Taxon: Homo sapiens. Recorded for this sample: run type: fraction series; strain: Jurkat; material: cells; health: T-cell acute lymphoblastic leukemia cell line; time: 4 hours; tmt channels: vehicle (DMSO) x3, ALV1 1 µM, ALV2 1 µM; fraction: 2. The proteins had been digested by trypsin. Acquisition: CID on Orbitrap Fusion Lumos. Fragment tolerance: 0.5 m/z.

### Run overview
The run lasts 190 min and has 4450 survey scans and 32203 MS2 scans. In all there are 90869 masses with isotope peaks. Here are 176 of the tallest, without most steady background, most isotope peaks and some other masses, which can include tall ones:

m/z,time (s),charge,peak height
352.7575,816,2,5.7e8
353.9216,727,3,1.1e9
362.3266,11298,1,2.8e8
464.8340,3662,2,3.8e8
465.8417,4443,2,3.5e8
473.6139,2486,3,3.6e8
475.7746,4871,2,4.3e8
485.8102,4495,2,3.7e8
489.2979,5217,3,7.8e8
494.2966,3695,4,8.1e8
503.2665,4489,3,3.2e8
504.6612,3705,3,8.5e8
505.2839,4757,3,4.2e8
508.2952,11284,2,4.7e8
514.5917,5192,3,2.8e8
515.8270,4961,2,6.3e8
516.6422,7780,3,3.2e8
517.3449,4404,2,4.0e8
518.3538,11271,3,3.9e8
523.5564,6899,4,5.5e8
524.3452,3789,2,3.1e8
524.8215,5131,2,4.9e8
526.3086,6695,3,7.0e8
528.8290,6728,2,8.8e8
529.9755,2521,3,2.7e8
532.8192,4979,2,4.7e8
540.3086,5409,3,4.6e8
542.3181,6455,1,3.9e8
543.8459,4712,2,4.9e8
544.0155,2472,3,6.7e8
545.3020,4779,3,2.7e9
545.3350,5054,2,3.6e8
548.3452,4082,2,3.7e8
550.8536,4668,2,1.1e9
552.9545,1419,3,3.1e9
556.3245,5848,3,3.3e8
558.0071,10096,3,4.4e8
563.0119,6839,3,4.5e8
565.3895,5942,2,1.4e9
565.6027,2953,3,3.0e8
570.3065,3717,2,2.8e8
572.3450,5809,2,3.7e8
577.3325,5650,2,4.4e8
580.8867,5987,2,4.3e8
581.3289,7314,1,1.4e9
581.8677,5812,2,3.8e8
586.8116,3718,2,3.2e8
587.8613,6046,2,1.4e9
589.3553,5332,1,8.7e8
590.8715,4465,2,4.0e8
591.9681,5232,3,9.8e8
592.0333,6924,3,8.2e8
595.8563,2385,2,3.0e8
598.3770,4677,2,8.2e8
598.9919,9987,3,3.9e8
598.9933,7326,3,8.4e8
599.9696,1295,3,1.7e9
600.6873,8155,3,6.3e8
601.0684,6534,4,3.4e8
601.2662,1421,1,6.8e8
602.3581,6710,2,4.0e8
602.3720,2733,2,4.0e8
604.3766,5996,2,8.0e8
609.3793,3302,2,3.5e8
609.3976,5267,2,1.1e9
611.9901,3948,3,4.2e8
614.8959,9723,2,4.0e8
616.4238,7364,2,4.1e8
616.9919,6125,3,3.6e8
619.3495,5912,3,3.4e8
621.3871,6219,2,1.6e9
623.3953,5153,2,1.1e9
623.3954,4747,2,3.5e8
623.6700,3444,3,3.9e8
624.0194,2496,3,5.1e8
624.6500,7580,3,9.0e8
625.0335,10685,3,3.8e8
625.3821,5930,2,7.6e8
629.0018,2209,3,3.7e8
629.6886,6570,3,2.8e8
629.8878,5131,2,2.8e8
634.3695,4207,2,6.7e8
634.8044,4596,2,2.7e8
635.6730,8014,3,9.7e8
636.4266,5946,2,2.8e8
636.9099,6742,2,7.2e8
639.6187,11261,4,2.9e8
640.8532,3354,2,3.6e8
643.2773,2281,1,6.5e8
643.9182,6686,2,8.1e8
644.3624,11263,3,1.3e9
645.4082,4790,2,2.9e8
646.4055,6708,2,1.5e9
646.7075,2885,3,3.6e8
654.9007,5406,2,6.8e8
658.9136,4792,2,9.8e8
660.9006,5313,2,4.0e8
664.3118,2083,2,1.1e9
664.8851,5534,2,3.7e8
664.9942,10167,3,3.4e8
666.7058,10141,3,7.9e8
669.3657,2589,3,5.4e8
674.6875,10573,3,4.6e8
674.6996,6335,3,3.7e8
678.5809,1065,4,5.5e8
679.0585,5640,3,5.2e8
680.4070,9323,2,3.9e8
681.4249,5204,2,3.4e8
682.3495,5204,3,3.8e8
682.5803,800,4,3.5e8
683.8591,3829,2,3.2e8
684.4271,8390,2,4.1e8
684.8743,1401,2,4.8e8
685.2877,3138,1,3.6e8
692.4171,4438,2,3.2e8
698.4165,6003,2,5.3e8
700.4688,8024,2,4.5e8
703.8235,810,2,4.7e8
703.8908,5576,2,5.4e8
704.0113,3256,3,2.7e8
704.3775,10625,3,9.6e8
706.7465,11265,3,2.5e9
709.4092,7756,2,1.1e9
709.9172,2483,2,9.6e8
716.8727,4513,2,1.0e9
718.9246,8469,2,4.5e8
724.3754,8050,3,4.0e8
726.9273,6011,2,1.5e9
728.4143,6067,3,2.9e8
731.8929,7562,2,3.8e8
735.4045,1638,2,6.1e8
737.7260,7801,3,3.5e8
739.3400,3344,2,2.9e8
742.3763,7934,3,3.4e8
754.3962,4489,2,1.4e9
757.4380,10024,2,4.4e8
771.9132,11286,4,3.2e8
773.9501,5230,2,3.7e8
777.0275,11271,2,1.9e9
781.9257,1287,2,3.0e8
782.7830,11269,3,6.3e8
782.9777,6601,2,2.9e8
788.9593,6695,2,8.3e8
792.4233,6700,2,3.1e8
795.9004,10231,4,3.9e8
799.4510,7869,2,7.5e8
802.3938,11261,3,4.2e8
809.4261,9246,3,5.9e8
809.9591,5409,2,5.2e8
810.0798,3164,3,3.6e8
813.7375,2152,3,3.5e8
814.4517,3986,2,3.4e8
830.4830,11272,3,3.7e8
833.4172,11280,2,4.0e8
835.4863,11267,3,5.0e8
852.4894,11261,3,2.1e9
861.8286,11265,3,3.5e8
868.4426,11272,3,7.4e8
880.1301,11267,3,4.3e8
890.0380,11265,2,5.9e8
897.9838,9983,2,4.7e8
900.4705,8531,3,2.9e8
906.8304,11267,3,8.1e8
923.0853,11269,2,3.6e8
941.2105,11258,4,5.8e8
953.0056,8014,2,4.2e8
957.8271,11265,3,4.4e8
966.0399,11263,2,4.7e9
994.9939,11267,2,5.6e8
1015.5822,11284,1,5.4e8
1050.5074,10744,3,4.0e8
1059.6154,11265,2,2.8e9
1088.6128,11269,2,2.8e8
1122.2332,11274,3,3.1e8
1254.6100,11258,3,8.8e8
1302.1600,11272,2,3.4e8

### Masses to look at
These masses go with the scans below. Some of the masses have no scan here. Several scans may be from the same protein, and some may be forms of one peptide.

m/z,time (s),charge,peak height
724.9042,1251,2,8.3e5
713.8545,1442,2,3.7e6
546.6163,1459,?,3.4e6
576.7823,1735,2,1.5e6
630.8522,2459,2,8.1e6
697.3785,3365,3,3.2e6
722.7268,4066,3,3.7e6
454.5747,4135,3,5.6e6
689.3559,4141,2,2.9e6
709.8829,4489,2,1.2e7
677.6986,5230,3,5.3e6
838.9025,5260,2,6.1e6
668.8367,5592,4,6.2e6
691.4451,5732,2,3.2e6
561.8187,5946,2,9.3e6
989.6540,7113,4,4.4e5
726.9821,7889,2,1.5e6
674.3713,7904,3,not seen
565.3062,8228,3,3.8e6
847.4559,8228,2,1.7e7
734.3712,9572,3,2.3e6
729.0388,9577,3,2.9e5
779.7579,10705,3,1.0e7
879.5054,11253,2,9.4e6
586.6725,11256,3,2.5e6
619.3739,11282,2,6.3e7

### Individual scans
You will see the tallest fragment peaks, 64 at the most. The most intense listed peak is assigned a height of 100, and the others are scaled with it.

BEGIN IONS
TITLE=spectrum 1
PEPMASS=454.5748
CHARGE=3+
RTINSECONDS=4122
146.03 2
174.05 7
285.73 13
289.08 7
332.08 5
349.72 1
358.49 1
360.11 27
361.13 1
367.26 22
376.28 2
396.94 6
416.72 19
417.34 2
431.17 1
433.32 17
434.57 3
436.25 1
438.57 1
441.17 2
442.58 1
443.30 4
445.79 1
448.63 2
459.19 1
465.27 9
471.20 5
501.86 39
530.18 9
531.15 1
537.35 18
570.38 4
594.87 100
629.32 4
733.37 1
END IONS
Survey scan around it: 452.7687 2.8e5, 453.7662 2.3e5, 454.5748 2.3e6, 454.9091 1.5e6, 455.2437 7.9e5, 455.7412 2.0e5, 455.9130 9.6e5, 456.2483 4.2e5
Top candidate: [Acetyl]-MDAVAVYHGK[TMT6plex] (99%)
Protein: SH2 domain-containing protein 1A (SH2D1A, O60880)
Explained peaks: 146.03 a_1; 174.05 b_1; 285.73 y_3^2; 289.08 b_2; 332.08 a_3; 360.11 b_3; 361.13 b_3 isotope; 367.26 y_4^2; 416.72 y_5^2; 433.32 y_2; 443.30 y_6-18^2; 465.27 b_8^2; 501.86 y_7^2; 530.18 b_5; 531.15 b_5 isotope; 537.35 y_8^2; 570.38 y_3; 594.87 y_9^2; 629.32 b_6

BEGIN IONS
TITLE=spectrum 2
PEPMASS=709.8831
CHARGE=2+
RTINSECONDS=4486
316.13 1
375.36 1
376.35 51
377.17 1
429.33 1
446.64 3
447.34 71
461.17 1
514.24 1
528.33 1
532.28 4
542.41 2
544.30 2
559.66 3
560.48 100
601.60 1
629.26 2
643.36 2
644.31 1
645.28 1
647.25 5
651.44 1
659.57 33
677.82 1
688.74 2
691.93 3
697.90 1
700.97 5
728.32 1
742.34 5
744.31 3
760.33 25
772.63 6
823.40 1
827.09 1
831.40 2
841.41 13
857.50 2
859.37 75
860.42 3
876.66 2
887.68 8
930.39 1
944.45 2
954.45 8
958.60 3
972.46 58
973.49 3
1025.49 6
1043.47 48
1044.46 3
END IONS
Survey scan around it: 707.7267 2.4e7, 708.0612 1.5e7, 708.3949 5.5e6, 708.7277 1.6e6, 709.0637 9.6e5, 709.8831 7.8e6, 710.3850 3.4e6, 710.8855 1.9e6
Top candidate: DTDEADLVLAK[TMT6plex] (99%)
Protein: Chromobox protein homolog 5 (CBX5, P45973)
Explained peaks: 376.35 y_1; 377.17 y_1 isotope; 447.34 y_2; 532.28 b_5; 560.48 y_3; 643.36 y_10-18^2; 647.25 b_6; 659.57 y_4; 700.97 parent-18^2; 742.34 b_7-18; 760.33 b_7; 772.63 y_5; 841.41 b_8-18; 859.37 b_8; 860.42 b_8 isotope; 887.68 y_6; 954.45 b_9-18; 958.60 y_7; 972.46 b_9; 973.49 b_9 isotope; 1025.49 b_10-18; 1043.47 b_10; 1044.46 b_10 isotope

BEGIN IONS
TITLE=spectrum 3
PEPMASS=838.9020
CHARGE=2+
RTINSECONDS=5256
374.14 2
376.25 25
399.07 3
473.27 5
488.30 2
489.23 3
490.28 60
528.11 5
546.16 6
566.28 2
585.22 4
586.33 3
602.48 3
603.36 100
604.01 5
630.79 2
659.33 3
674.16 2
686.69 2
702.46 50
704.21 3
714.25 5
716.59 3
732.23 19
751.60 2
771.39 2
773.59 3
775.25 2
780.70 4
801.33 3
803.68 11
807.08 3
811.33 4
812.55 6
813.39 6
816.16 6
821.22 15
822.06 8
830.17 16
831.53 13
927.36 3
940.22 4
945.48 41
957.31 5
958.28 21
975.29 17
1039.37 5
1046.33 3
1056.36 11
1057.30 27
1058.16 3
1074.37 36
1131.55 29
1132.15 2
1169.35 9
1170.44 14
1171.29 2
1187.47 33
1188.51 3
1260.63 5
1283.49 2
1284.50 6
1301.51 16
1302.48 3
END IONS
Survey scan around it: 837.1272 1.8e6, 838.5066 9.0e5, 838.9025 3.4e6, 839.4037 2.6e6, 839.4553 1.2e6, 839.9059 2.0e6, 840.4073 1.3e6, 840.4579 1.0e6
Top candidate: GDDEEWNEVLNK[TMT6plex] (99%)
Protein: RNA cytidine acetyltransferase (NAT10, Q9H0A0)
Explained peaks: 376.25 y_1; 399.07 b_4-18; 490.28 y_2; 528.11 b_5-18; 546.16 b_5; 566.28 y_7^2; 603.36 y_3; 630.79 y_8^2; 702.46 y_4; 704.21 a_6; 714.25 b_6-18; 732.23 b_6; 813.39 y_5-18; 830.17 parent-18^2; 831.53 y_5; 945.48 y_6; 957.31 b_8-18; 958.28 b_8-17; 975.29 b_8; 1056.36 b_9-18; 1057.30 b_9-17; 1058.16 b_9-17 isotope; 1074.37 b_9; 1131.55 y_7; 1169.35 b_10-18; 1170.44 b_10-17; 1171.29 b_10-17 isotope; 1187.47 b_10; 1188.51 b_10 isotope; 1260.63 y_8; 1283.49 b_11-18; 1284.50 b_11-17; 1301.51 b_11; 1302.48 b_11 isotope

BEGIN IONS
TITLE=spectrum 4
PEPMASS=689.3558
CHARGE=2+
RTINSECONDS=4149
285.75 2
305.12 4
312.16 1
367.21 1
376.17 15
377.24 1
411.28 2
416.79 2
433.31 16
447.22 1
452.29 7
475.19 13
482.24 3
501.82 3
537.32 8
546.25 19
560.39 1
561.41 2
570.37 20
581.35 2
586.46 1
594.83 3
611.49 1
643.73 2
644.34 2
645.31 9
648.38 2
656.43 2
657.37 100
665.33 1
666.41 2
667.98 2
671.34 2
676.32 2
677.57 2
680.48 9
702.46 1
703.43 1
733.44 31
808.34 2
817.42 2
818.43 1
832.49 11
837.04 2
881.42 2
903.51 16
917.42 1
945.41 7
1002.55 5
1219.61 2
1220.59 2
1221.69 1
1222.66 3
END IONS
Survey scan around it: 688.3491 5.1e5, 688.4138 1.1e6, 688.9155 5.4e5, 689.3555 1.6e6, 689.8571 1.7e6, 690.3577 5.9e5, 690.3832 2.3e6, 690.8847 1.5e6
Against scan 1, the neutral mass is about 15.99 Da heavier. Shared peaks include scan 1's y_2, y_3, y_8^2 and y_9^2. Shifted by that mass: that scan's b_2 to 305.12, b_3 to 376.17, b_5 to 546.25, b_6 to 645.31.
Top candidate: [Acetyl]-M[Oxidation]DAVAVYHGK[TMT6plex] (99%)
Protein: SH2 domain-containing protein 1A (SH2D1A, O60880)
Explained peaks: 305.12 b_2; 376.17 b_3; 377.24 b_3 isotope; 433.31 y_2; 452.29 y_6^2; 475.19 b_4; 537.32 y_8^2; 546.25 b_5; 570.37 y_3; 594.83 y_9^2; 645.31 b_6; 680.48 parent-18^2; 733.44 y_4; 808.34 b_7; 832.49 y_5; 903.51 y_6; 945.41 b_8

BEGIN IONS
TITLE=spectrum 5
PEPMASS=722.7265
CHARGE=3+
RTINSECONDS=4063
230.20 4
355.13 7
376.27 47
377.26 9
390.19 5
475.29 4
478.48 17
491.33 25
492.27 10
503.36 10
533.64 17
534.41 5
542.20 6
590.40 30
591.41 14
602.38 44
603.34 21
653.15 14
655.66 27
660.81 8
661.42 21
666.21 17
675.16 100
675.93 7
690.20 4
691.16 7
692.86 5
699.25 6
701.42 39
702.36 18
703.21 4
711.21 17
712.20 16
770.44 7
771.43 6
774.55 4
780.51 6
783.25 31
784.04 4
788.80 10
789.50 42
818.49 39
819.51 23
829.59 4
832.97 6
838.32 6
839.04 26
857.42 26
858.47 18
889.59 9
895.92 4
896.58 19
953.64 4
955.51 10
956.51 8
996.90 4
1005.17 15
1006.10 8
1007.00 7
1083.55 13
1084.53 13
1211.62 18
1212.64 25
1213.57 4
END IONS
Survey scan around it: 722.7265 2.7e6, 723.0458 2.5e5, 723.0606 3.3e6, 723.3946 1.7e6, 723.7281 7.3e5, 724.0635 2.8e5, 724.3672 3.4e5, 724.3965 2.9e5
Top candidate: [TMT6plex]-C[Carbamidomethyl]LVPASPEQHVEVDK[TMT6plex] (99%)
Protein: Rho GTPase-activating protein 4 (ARHGAP4, P98171)
Explained peaks: 376.27 y_1; 377.26 y_1 isotope; 390.19 b_1; 475.29 a_2; 491.33 y_2; 492.27 y_2 isotope; 503.36 b_2; 590.40 y_3; 591.41 y_3 isotope; 602.38 b_3; 603.34 b_3 isotope; 655.66 y_9^2; 675.16 b_10^2; 701.42 y_4-18; 770.44 b_5; 783.25 y_12^2; 788.80 b_12^2; 818.49 y_5; 819.51 y_5 isotope; 838.32 b_13^2; 857.42 b_6; 858.47 b_6 isotope; 895.92 b_14^2; 955.51 y_6; 1083.55 b_8 or y_7; 1211.62 b_9; 1212.64 y_8; 1213.57 y_8 isotope

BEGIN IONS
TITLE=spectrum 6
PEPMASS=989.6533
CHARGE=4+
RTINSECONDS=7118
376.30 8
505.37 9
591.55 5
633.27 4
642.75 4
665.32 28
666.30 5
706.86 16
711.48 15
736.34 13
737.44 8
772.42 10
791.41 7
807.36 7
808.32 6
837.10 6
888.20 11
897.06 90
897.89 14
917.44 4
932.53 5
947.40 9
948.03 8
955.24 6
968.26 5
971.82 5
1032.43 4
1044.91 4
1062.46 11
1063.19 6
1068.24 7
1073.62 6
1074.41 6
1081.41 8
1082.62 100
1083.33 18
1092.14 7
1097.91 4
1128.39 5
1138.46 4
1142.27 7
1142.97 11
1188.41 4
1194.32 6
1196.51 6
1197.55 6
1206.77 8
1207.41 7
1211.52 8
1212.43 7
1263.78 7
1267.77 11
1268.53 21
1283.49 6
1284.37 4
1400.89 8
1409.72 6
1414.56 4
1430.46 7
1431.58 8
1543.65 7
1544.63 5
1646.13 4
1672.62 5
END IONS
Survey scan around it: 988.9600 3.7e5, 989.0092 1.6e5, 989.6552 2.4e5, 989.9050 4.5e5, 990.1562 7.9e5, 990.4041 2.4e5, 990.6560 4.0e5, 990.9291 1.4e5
Top candidate: [TMT6plex]-C[Carbamidomethyl]SNGC[Carbamidomethyl]C[Carbamidomethyl]IDSFLEC[Carbamidomethyl]DDTPNC[Carbamidomethyl]PDASDEAAC[Carbamidomethyl]EK[TMT6plex] (99%)
Protein: Kunitz-type protease inhibitor 1 (SPINT1, O43278)
Explained peaks: 376.30 y_1; 505.37 y_2; 665.32 y_3; 666.30 y_3 isotope; 711.48 y_11^2; 736.34 y_4; 737.44 y_4 isotope; 772.42 b_11^2; 807.36 y_5; 808.32 b_5; 897.06 y_14^2; 947.40 y_15^2; 968.26 b_6; 1062.46 y_17^2; 1081.41 b_7; 1082.62 b_16^2; 1138.46 y_8; 1196.51 b_8; 1267.77 b_19^2; 1283.49 b_9; 1284.37 b_9 isotope; 1400.89 b_22-18^2 or b_22-17^2; 1409.72 b_22^2; 1430.46 b_10; 1431.58 b_10 isotope; 1543.65 b_11; 1544.63 b_11 isotope; 1672.62 b_12

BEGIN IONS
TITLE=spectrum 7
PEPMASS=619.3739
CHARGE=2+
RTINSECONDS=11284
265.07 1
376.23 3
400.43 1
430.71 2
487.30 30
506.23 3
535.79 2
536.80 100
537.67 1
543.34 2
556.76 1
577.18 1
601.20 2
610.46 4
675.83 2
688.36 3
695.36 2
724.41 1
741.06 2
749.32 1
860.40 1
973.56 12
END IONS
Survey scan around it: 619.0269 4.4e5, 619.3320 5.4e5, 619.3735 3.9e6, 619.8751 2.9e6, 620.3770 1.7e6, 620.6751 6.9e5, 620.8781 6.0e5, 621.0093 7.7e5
Top candidate: [TMT6plex]-SLLGPYLVF (85%); else something unlisted (15%)
Protein: RNA cytidine acetyltransferase (NAT10, Q9H0A0)
Explained peaks: 543.34 b_3; 610.46 parent-18^2; 973.56 b_7

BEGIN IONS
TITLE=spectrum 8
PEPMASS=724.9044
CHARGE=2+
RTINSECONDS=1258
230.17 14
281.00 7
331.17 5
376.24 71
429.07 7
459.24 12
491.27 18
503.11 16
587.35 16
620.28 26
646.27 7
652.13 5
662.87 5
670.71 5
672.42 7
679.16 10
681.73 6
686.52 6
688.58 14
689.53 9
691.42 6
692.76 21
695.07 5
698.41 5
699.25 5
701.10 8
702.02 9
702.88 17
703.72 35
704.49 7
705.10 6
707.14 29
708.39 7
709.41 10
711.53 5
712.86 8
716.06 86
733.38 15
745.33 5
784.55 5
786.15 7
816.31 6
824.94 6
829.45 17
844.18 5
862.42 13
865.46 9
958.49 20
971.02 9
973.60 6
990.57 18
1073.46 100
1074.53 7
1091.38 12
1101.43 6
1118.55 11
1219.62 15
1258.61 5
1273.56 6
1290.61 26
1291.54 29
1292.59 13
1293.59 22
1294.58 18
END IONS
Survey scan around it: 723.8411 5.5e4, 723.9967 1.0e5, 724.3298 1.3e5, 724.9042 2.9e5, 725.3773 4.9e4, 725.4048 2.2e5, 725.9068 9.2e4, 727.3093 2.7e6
Top candidate: [TMT6plex]-TQQEIEDK[TMT6plex] (99%)
Protein: Uncharacterized protein C8orf76 (C8orf76, Q96K31) (or a close relative)
Explained peaks: 331.17 b_1; 376.24 y_1; 459.24 b_2; 491.27 y_2; 587.35 b_3; 620.28 y_3; 698.41 b_4-18; 716.06 parent-18^2; 733.38 y_4; 829.45 b_5; 862.42 y_5; 958.49 b_6; 973.60 y_6-17; 990.57 y_6; 1073.46 b_7; 1074.53 b_7 isotope; 1101.43 y_7-17; 1118.55 y_7

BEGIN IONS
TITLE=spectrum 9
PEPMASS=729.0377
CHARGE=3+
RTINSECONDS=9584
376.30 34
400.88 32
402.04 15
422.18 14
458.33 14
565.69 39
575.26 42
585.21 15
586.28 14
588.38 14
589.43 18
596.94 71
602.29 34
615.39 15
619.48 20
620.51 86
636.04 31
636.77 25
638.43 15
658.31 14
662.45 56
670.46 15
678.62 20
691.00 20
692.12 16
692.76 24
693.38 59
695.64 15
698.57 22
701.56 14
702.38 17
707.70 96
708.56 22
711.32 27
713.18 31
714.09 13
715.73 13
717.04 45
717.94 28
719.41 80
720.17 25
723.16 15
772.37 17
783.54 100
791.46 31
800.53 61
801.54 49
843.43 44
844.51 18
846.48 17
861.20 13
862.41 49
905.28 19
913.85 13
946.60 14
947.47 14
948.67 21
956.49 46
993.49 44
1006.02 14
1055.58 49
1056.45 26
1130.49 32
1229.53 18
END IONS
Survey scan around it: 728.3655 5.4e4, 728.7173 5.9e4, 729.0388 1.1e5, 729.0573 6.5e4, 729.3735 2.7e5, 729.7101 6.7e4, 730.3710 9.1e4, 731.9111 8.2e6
Top candidate: [TMT6plex]-LDAENAIVHMGGQW[Dioxidation]LGGR (85%); else something unlisted (15%)
Protein: Nucleolysin TIAR (TIAL1, Q01085)
Explained peaks: 458.33 b_2; 565.69 y_10^2; 596.94 b_9^2; 602.29 y_5-18; 615.39 y_11^2; 658.31 b_4; 662.45 b_10^2; 691.00 b_11^2; 707.70 y_13^2; 719.41 b_12^2; 723.16 parent-18^3; 772.37 b_5; 783.54 b_13^2; 843.43 b_6; 844.51 b_6 isotope; 862.41 y_8; 956.49 b_7; 993.49 y_9; 1006.02 b_17^2; 1055.58 b_8; 1056.45 b_8 isotope; 1130.49 y_10; 1229.53 y_11

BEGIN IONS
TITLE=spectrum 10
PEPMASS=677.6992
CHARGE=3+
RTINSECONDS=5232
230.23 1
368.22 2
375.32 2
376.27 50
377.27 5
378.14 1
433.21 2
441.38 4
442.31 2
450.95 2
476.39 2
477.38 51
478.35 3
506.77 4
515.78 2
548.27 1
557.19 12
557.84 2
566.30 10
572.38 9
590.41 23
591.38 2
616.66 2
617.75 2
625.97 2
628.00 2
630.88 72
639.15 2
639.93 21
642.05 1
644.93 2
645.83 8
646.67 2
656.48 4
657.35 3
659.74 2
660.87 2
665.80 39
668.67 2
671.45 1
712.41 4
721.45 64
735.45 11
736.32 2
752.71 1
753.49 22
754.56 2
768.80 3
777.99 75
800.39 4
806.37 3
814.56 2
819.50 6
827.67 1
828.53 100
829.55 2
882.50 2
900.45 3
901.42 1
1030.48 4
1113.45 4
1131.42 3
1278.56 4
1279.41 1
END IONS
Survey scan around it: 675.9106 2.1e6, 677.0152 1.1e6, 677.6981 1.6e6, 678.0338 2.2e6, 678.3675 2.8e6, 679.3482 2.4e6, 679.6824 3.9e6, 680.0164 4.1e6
Top candidate: [TMT6plex]-GQQQETETFYLTK[TMT6plex] (99%)
Protein: Rho GTPase-activating protein 4 (ARHGAP4, P98171)
Explained peaks: 376.27 y_1; 477.38 y_2; 478.35 y_2 isotope; 506.77 b_7-18^2; 515.78 b_7^2; 566.30 b_8^2 or y_7^2; 572.38 y_3-18; 590.41 y_3; 591.38 y_3 isotope; 630.88 b_9-18^2; 639.93 b_9^2; 712.41 b_10-18^2; 721.45 b_10^2; 735.45 y_4-18; 736.32 y_4-18 isotope; 753.49 y_4; 754.56 y_4 isotope; 777.99 b_11^2; 800.39 b_5; 819.50 b_12-18^2; 828.53 b_12^2; 900.45 y_5; 1030.48 b_7; 1131.42 b_8; 1278.56 b_9; 1279.41 b_9 isotope

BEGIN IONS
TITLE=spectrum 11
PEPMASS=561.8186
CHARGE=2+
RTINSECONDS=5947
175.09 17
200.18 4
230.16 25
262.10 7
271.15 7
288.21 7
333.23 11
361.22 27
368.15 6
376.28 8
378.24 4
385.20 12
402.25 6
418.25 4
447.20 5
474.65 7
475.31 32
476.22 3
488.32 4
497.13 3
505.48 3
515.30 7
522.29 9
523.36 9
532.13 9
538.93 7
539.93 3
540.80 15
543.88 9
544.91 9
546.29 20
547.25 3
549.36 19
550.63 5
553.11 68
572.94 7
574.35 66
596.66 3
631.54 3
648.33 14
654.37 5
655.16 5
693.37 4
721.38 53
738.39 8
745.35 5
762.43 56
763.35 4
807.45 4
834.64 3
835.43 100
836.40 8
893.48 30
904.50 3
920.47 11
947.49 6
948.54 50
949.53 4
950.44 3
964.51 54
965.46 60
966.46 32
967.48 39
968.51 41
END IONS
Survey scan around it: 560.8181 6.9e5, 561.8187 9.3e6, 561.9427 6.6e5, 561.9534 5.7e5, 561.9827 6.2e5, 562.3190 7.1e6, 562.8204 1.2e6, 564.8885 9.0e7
Top candidate: [TMT6plex]-MNVFNIR (99%)
Protein: Pseudouridylate synthase PUS7L (PUS7L, Q9H0K6)
Explained peaks: 175.09 y_1; 271.15 y_2-17; 288.21 y_2; 333.23 a_1; 361.22 b_1; 385.20 y_3-17; 402.25 y_3; 447.20 a_2; 475.31 b_2; 476.22 b_2 isotope; 546.29 a_3; 549.36 y_4; 553.11 parent-18^2; 574.35 b_3; 648.33 y_5; 693.37 a_4; 721.38 b_4; 745.35 y_6-17; 762.43 y_6; 763.35 y_6 isotope; 807.45 a_5; 835.43 b_5; 836.40 b_5 isotope; 948.54 b_6; 949.53 b_6 isotope

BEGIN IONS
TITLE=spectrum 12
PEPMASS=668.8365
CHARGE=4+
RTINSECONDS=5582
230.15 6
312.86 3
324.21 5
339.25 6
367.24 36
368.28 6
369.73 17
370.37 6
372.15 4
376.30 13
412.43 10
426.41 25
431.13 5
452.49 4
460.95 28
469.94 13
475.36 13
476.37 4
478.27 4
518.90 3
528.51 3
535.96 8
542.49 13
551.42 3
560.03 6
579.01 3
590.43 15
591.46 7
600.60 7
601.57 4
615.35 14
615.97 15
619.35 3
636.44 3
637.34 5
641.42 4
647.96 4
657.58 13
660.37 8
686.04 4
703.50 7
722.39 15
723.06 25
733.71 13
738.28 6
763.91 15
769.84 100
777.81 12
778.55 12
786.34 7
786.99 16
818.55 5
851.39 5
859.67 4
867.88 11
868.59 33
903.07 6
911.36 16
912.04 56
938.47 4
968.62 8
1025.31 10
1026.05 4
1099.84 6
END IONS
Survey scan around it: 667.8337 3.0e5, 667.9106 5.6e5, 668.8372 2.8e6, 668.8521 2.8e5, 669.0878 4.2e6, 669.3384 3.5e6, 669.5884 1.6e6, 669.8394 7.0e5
Top candidate: [TMT6plex]-HPC[Carbamidomethyl]NLSYQLMEDHDIDVK[TMT6plex] (99%)
Protein: Pseudouridylate synthase PUS7L (PUS7L, Q9H0K6)
Explained peaks: 312.86 b_3^2; 339.25 a_1; 367.24 b_1; 368.28 b_1 isotope; 369.73 b_4^2; 376.30 y_1; 426.41 b_5^2; 469.94 b_6^2; 475.36 y_2; 476.37 y_2 isotope; 478.27 y_6^2; 535.96 y_7^2; 551.42 b_7^2; 590.43 y_3; 591.46 y_3 isotope; 615.35 b_8^2; 657.58 b_14^3 or y_9-17^2; 703.50 y_4; 722.39 y_10^2; 733.71 b_16^3; 738.28 b_4; 769.84 y_17^3; 786.34 y_11^2; 818.55 y_5; 851.39 b_5; 867.88 y_12^2; 911.36 y_13^2; 938.47 b_6; 1025.31 y_15^2

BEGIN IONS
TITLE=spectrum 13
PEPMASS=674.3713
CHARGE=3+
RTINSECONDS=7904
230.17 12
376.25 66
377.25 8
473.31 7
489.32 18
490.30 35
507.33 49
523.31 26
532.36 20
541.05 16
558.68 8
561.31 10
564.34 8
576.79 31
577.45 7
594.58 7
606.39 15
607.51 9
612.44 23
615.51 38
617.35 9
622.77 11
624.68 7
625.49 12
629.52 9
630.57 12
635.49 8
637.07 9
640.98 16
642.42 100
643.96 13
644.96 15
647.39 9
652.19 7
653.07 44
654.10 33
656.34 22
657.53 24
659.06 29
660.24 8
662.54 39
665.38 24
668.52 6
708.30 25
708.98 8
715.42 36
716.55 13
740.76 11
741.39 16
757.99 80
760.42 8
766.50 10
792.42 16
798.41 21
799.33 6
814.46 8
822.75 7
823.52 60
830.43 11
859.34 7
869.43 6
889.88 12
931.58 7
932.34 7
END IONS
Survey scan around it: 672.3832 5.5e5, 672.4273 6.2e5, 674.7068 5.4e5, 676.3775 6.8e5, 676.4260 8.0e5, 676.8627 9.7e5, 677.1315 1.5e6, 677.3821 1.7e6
Top candidate: [TMT6plex]-LFPGAPPTAAAGSM[Oxidation]MK[TMT6plex] (95%)
Protein: Transcription factor JunD (JUND, P17535)
Explained peaks: 376.25 y_1; 377.25 y_1 isotope; 489.32 y_2-18; 490.30 b_2; 507.33 y_2; 532.36 b_9-18^2; 576.79 b_10^2; 612.44 b_11^2; 640.98 b_12^2; 644.96 y_11-18^2; 668.52 parent-18^3; 708.98 y_13-18^2; 715.42 b_5; 716.55 b_5 isotope; 741.39 y_4; 757.99 b_14^2; 766.50 y_14^2; 798.41 y_5; 799.33 y_5 isotope; 814.46 b_15-18^2; 823.52 b_15^2; 869.43 y_6

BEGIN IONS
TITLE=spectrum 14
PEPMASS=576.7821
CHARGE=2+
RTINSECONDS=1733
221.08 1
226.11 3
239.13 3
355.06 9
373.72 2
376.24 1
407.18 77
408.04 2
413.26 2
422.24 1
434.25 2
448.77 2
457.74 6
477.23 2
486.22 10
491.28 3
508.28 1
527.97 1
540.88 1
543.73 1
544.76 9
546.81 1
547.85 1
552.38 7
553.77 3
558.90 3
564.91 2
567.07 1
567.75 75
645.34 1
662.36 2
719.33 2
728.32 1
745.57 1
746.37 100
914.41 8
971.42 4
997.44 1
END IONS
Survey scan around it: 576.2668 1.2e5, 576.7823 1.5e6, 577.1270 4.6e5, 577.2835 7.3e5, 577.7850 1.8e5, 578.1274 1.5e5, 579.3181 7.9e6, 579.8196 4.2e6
Top candidate: [TMT6plex]-GM[Oxidation]GPGTPAGY (99%)
Protein: Splicing factor, proline- and glutamine-rich (SFPQ, P23246)
Explained peaks: 239.13 y_2; 407.18 y_4; 408.04 y_4 isotope; 434.25 b_2; 491.28 b_3; 567.75 parent-18^2; 645.34 b_5; 662.36 y_7; 719.33 y_8; 728.32 b_6-18; 746.37 b_6; 914.41 b_8; 971.42 b_9

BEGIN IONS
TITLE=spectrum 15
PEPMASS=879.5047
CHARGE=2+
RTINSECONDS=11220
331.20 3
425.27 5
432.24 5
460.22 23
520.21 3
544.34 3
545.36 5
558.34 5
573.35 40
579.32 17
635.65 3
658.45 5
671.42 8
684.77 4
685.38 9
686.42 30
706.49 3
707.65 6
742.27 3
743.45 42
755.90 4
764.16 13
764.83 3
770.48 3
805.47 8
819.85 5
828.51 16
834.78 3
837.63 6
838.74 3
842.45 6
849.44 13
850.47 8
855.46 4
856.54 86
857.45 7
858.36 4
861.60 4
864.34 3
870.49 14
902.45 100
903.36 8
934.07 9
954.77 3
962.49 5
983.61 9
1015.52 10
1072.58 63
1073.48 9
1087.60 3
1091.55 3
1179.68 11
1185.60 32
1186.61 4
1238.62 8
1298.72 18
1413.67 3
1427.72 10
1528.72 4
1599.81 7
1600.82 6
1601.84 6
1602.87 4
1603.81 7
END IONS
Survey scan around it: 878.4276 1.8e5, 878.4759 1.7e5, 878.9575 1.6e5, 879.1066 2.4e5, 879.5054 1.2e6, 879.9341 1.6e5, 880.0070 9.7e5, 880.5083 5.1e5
Top candidate: [TMT6plex]-TELIGLPPEFSIGR (99%)
Protein: Pseudouridylate synthase PUS7L (PUS7L, Q9H0K6)
Explained peaks: 331.20 b_1; 460.22 b_2; 545.36 a_3; 573.35 b_3; 579.32 y_5; 658.45 a_4; 686.42 b_4; 743.45 b_5; 805.47 y_7; 828.51 a_6; 856.54 b_6; 857.45 b_6 isotope; 870.49 parent-18^2; 902.45 y_8; 903.36 y_8 isotope; 1015.52 y_9; 1072.58 y_10; 1073.48 y_10 isotope; 1179.68 b_9; 1185.60 y_11; 1186.61 y_11 isotope; 1298.72 y_12; 1413.67 b_11; 1427.72 y_13

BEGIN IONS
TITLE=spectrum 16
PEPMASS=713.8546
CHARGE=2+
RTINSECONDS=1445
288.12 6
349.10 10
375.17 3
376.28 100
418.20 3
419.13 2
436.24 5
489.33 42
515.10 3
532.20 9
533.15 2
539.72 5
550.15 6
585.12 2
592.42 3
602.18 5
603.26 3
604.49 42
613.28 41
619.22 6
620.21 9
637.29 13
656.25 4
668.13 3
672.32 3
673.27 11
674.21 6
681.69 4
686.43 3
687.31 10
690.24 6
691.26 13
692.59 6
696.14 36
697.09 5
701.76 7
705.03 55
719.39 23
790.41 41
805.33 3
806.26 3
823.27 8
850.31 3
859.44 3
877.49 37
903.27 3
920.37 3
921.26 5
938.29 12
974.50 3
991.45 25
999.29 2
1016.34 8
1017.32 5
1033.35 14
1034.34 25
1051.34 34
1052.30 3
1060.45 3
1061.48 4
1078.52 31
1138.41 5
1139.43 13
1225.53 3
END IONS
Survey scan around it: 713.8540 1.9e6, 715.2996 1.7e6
Top candidate: SNFSNSADDIK[TMT6plex] (99%)
Protein: Chromobox protein homolog 5 (CBX5, P45973)
Explained peaks: 349.10 b_3; 376.28 y_1; 418.20 b_4-18; 436.24 b_4; 489.33 y_2; 532.20 b_5-18; 539.72 y_8^2; 550.15 b_5; 604.49 y_3; 613.28 y_9^2; 619.22 b_6-18; 620.21 b_6-17; 637.29 b_6; 690.24 b_7-18; 691.26 b_7-17; 705.03 parent-18^2; 719.39 y_4; 790.41 y_5; 805.33 b_8-18; 806.26 b_8-17; 823.27 b_8; 859.44 y_6-18; 877.49 y_6; 920.37 b_9-18; 921.26 b_9-17; 938.29 b_9; 974.50 y_7-17; 991.45 y_7; 1033.35 b_10-18; 1034.34 b_10-17; 1051.34 b_10; 1052.30 b_10 isotope; 1060.45 y_8-18; 1061.48 y_8-17; 1078.52 y_8; 1225.53 y_9

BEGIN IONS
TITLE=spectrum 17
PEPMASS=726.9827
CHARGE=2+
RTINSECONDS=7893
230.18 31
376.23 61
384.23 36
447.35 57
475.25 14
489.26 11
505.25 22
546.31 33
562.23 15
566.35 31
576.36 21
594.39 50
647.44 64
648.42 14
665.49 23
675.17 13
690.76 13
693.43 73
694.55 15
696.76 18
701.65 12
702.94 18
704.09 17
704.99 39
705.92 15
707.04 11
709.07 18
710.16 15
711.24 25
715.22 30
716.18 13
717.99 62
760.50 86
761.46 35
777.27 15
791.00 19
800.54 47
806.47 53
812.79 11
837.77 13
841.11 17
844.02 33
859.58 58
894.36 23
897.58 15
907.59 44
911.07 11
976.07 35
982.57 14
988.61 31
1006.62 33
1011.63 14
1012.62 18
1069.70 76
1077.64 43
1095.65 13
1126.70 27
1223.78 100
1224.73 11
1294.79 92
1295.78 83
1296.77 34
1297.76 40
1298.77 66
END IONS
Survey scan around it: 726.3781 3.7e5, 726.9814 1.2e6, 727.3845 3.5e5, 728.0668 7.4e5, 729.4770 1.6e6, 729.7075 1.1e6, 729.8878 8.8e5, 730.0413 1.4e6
Top candidate: [TMT6plex]-PGPIVLTVAK[TMT6plex] (99%)
Protein: Segment polarity protein dishevelled homolog DVL-2 (DVL2, O14641)
Explained peaks: 376.23 y_1; 384.23 b_2; 447.35 y_2; 546.31 y_3; 566.35 a_4; 576.36 b_4-18; 594.39 b_4; 647.44 y_4; 648.42 y_4 isotope; 665.49 a_5; 693.43 b_5; 694.55 b_5 isotope; 717.99 parent-18^2; 760.50 y_5; 761.46 y_5 isotope; 806.47 b_6; 859.58 y_6; 907.59 b_7; 988.61 b_8-18; 1006.62 b_8; 1069.70 y_8; 1077.64 b_9; 1126.70 y_9

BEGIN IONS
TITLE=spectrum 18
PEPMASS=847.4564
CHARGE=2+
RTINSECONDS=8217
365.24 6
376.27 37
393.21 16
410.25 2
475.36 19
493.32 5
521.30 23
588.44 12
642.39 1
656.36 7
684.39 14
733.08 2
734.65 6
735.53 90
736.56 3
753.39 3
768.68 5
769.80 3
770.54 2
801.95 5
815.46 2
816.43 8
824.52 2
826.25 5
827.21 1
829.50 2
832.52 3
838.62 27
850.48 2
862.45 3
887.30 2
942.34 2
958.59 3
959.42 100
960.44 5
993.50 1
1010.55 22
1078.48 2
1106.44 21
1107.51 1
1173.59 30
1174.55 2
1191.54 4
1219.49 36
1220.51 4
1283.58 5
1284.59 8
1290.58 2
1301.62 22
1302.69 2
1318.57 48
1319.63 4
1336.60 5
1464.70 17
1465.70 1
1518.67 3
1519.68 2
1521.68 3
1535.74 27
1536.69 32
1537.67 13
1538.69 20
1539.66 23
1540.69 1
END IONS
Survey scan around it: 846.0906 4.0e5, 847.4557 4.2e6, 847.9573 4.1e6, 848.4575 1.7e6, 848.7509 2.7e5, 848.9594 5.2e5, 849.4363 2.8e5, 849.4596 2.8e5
Top candidate: [TMT6plex]-YQYC[Carbamidomethyl]DFLVK[TMT6plex] (99%)
Protein: Mediator of RNA polymerase II transcription subunit 20 (MED20, Q9H944)
Explained peaks: 365.24 a_1; 376.27 y_1; 393.21 b_1; 475.36 y_2; 493.32 a_2; 521.30 b_2; 588.44 y_3; 656.36 a_3; 684.39 b_3; 735.53 y_4; 736.56 y_4 isotope; 816.43 a_4; 826.25 b_4-18; 827.21 b_4-18 isotope; 832.52 y_5-18; 838.62 parent-18^2; 850.48 y_5; 942.34 b_5-17; 959.42 b_5; 960.44 b_5 isotope; 993.50 y_6-17; 1010.55 y_6; 1078.48 a_6; 1106.44 b_6; 1107.51 b_6 isotope; 1173.59 y_7; 1174.55 y_7 isotope; 1191.54 a_7; 1219.49 b_7; 1220.51 b_7 isotope; 1283.58 y_8-18; 1284.59 y_8-17; 1290.58 a_8; 1301.62 y_8; 1302.69 y_8 isotope; 1318.57 b_8; 1319.63 b_8 isotope

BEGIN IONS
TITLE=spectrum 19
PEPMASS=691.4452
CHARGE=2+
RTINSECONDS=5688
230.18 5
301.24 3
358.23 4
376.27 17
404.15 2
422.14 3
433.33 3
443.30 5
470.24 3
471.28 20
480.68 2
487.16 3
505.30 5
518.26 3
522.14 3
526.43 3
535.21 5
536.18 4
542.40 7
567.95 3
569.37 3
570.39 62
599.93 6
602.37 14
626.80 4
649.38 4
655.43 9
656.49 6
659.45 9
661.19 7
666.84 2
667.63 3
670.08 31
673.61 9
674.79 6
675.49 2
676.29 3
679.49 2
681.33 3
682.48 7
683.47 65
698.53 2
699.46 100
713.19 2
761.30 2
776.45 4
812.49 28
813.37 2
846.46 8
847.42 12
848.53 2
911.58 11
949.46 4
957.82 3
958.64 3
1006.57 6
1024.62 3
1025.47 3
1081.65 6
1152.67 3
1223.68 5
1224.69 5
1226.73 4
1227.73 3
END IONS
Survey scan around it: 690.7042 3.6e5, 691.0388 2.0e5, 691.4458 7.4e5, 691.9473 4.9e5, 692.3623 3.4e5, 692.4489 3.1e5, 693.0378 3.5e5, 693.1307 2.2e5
Top candidate: [TMT6plex]-AGLVIPPEK[TMT6plex] (99%)
Protein: Large ribosomal subunit protein mL45 (MRPL45, Q9BRJ2)
Explained peaks: 301.24 b_1; 376.27 y_1; 443.30 a_3; 471.28 b_3; 505.30 y_2; 542.40 a_4; 570.39 b_4; 602.37 y_3; 655.43 a_5; 681.33 y_4-18; 683.47 b_5; 699.46 y_4; 812.49 y_5; 813.37 y_5 isotope; 911.58 y_6; 1006.57 b_8; 1024.62 y_7; 1081.65 y_8

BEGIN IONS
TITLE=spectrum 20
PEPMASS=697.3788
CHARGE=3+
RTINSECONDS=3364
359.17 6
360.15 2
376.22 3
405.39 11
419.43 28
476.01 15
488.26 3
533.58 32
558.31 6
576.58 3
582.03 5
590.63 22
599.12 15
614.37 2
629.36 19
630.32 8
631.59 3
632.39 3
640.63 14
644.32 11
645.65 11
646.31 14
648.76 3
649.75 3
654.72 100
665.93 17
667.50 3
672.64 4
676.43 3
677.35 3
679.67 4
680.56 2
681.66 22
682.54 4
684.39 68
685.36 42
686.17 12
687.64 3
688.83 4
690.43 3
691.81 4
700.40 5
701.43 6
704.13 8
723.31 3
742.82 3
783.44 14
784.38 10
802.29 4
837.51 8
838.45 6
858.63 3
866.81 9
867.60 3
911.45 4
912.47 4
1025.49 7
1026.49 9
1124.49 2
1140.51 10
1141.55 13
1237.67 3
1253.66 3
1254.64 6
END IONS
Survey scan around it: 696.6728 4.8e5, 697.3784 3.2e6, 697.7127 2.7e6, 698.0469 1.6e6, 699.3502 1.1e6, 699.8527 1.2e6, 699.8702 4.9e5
Top candidate: [TMT6plex]-QSIAAHLDNQVPVESPR (99%)
Protein: Small ribosomal subunit protein mS29 (DAP3, P51398)
Explained peaks: 359.17 y_3; 419.43 b_6^2; 476.01 b_7^2; 488.26 y_4; 533.58 b_8^2; 558.31 b_3; 590.63 b_9^2; 629.36 b_4; 630.32 b_4 isotope; 654.72 b_10^2; 684.39 y_6; 700.40 b_5; 704.13 b_11^2; 783.44 y_7; 837.51 b_6; 838.45 b_6 isotope; 866.81 b_14^2 or y_16^2; 911.45 y_8; 1025.49 y_9; 1140.51 y_10; 1253.66 y_11

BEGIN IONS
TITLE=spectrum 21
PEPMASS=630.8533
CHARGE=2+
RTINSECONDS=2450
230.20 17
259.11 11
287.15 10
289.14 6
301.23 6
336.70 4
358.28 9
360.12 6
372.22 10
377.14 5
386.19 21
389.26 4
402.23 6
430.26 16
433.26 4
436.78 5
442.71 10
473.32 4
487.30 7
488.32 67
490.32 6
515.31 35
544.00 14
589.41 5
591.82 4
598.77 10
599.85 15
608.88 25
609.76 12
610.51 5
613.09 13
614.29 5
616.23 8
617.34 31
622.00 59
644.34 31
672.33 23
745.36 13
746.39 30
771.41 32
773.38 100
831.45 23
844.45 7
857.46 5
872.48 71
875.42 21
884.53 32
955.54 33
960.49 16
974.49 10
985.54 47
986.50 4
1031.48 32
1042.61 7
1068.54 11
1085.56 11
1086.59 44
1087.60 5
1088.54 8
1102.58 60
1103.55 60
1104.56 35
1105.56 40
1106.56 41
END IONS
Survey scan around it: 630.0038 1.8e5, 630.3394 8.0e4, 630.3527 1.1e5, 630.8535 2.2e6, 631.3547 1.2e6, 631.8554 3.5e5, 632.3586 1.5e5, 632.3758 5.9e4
Top candidate: [TMT6plex]-GVEEEVLTR (99%)
Protein: Coiled-coil domain-containing protein 138 (CCDC138, Q96M89)
Explained peaks: 259.11 a_1 or y_2-17; 287.15 b_1; 358.28 a_2; 372.22 y_3-17; 386.19 b_2; 389.26 y_3; 487.30 a_3; 488.32 y_4; 515.31 b_3; 617.34 y_5; 622.00 parent-18^2; 644.34 b_4; 745.36 a_5; 746.39 y_6; 773.38 b_5; 844.45 a_6; 857.46 y_7-18; 872.48 b_6; 875.42 y_7; 974.49 y_8; 985.54 b_7; 986.50 b_7 isotope; 1068.54 b_8-18; 1086.59 b_8; 1087.60 b_8 isotope

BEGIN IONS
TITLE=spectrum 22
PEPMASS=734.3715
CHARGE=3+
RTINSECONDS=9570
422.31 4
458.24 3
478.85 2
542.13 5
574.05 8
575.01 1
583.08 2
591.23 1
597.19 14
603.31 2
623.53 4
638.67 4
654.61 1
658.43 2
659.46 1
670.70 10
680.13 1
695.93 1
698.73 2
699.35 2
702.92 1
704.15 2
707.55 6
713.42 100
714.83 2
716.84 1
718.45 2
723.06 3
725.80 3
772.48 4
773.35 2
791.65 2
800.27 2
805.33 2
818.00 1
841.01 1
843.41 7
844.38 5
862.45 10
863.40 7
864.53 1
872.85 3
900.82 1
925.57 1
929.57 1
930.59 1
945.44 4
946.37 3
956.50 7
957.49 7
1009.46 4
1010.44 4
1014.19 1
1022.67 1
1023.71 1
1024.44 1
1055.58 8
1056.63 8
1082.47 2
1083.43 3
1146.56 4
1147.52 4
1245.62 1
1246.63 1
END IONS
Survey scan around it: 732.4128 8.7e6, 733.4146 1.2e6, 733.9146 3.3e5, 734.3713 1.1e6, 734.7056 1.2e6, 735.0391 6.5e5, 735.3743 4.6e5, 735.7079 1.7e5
Compared with scan 9, this peptide measures about 16.00 Da heavier. The peaks in common include that scan's b_2, b_4, b_6, b_7, b_8, b_9^2 and y_8. Moved by the same mass, divided by the ion's charge: that scan's b_10^2 to 670.70, y_9 to 1009.46, y_10 to 1146.56, y_11 to 1245.62, y_11^2 to 623.53.
Top candidate: [TMT6plex]-LDAENAIVHM[Oxidation]GGQW[Dioxidation]LGGR (80%); else something unlisted (20%)
Protein: Nucleolysin TIAR (TIAL1, Q01085), if the peptide is right
Explained peaks: 458.24 b_2; 597.19 b_9^2; 603.31 y_5-17; 623.53 y_11^2; 658.43 b_4; 670.70 b_10^2; 843.41 b_6; 862.45 y_8; 956.50 b_7; 1009.46 y_9; 1055.58 b_8; 1146.56 y_10; 1245.62 y_11

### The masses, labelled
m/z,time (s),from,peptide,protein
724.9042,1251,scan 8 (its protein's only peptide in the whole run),[TMT6plex]-TQQEIEDK[TMT6plex],C8orf76 (or a close relative) (rests on one peptide)
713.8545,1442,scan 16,SNFSNSADDIK[TMT6plex],CBX5
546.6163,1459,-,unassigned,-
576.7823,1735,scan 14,[TMT6plex]-GM[Oxidation]GPGTPAGY,SFPQ
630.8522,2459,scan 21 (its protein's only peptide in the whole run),[TMT6plex]-GVEEEVLTR,CCDC138 (rests on one peptide)
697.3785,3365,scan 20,[TMT6plex]-QSIAAHLDNQVPVESPR,DAP3
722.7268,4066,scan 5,[TMT6plex]-C[Carbamidomethyl]LVPASPEQHVEVDK[TMT6plex],ARHGAP4
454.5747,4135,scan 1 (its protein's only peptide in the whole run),[Acetyl]-MDAVAVYHGK[TMT6plex],SH2D1A (rests on one peptide)
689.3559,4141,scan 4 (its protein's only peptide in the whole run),[Acetyl]-M[Oxidation]DAVAVYHGK[TMT6plex],SH2D1A (rests on one peptide)
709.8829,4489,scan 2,DTDEADLVLAK[TMT6plex],CBX5
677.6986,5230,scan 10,[TMT6plex]-GQQQETETFYLTK[TMT6plex],ARHGAP4
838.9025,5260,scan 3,GDDEEWNEVLNK[TMT6plex],NAT10
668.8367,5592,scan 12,[TMT6plex]-HPC[Carbamidomethyl]NLSYQLMEDHDIDVK[TMT6plex],PUS7L
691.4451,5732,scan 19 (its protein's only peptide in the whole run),[TMT6plex]-AGLVIPPEK[TMT6plex],MRPL45 (rests on one peptide)
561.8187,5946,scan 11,[TMT6plex]-MNVFNIR,PUS7L
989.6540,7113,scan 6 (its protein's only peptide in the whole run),[TMT6plex]-C[Carbamidomethyl]SNGC[Carbamidomethyl]C[Carbamidomethyl]IDSFLEC[Carbamidomethyl]DDTPNC[Carbamidomethyl]PDASDEAAC[Carbamidomethyl]EK[TMT6plex],SPINT1 (rests on one peptide)
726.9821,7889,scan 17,[TMT6plex]-PGPIVLTVAK[TMT6plex],DVL2
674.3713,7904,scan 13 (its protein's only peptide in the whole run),[TMT6plex]-LFPGAPPTAAAGSM[Oxidation]MK[TMT6plex],JUND (rests on one peptide)
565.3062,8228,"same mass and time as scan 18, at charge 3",[TMT6plex]-YQYC[Carbamidomethyl]DFLVK[TMT6plex],MED20
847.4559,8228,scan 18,[TMT6plex]-YQYC[Carbamidomethyl]DFLVK[TMT6plex],MED20
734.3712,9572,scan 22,[TMT6plex]-LDAENAIVHM[Oxidation]GGQW[Dioxidation]LGGR (uncertain),"TIAL1, if the peptide is right"
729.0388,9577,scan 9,[TMT6plex]-LDAENAIVHMGGQW[Dioxidation]LGGR,TIAL1
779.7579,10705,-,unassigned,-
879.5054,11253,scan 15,[TMT6plex]-TELIGLPPEFSIGR,PUS7L
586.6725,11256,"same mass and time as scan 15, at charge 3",[TMT6plex]-TELIGLPPEFSIGR,PUS7L
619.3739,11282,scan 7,[TMT6plex]-SLLGPYLVF,NAT10

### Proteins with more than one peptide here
- Scans 2 and 16: 2 peptides of Chromobox protein homolog 5 (CBX5, P45973). These scans cover residues 92-102 and 144-154 of its 191 residues.
- Scans 3 and 7: 2 peptides of RNA cytidine acetyltransferase (NAT10, Q9H0A0). These scans cover residues 400-408 and 967-978 of its 1025 residues.
- Scans 5 and 10: 2 peptides of Rho GTPase-activating protein 4 (ARHGAP4, P98171). These scans cover residues 431-443 and 855-869 of its 946 residues.
- Scans 11, 12 and 15: 3 peptides of Pseudouridylate synthase PUS7L (PUS7L, Q9H0K6). These scans cover residues 152-165, 370-376 and 647-664 of its 701 residues.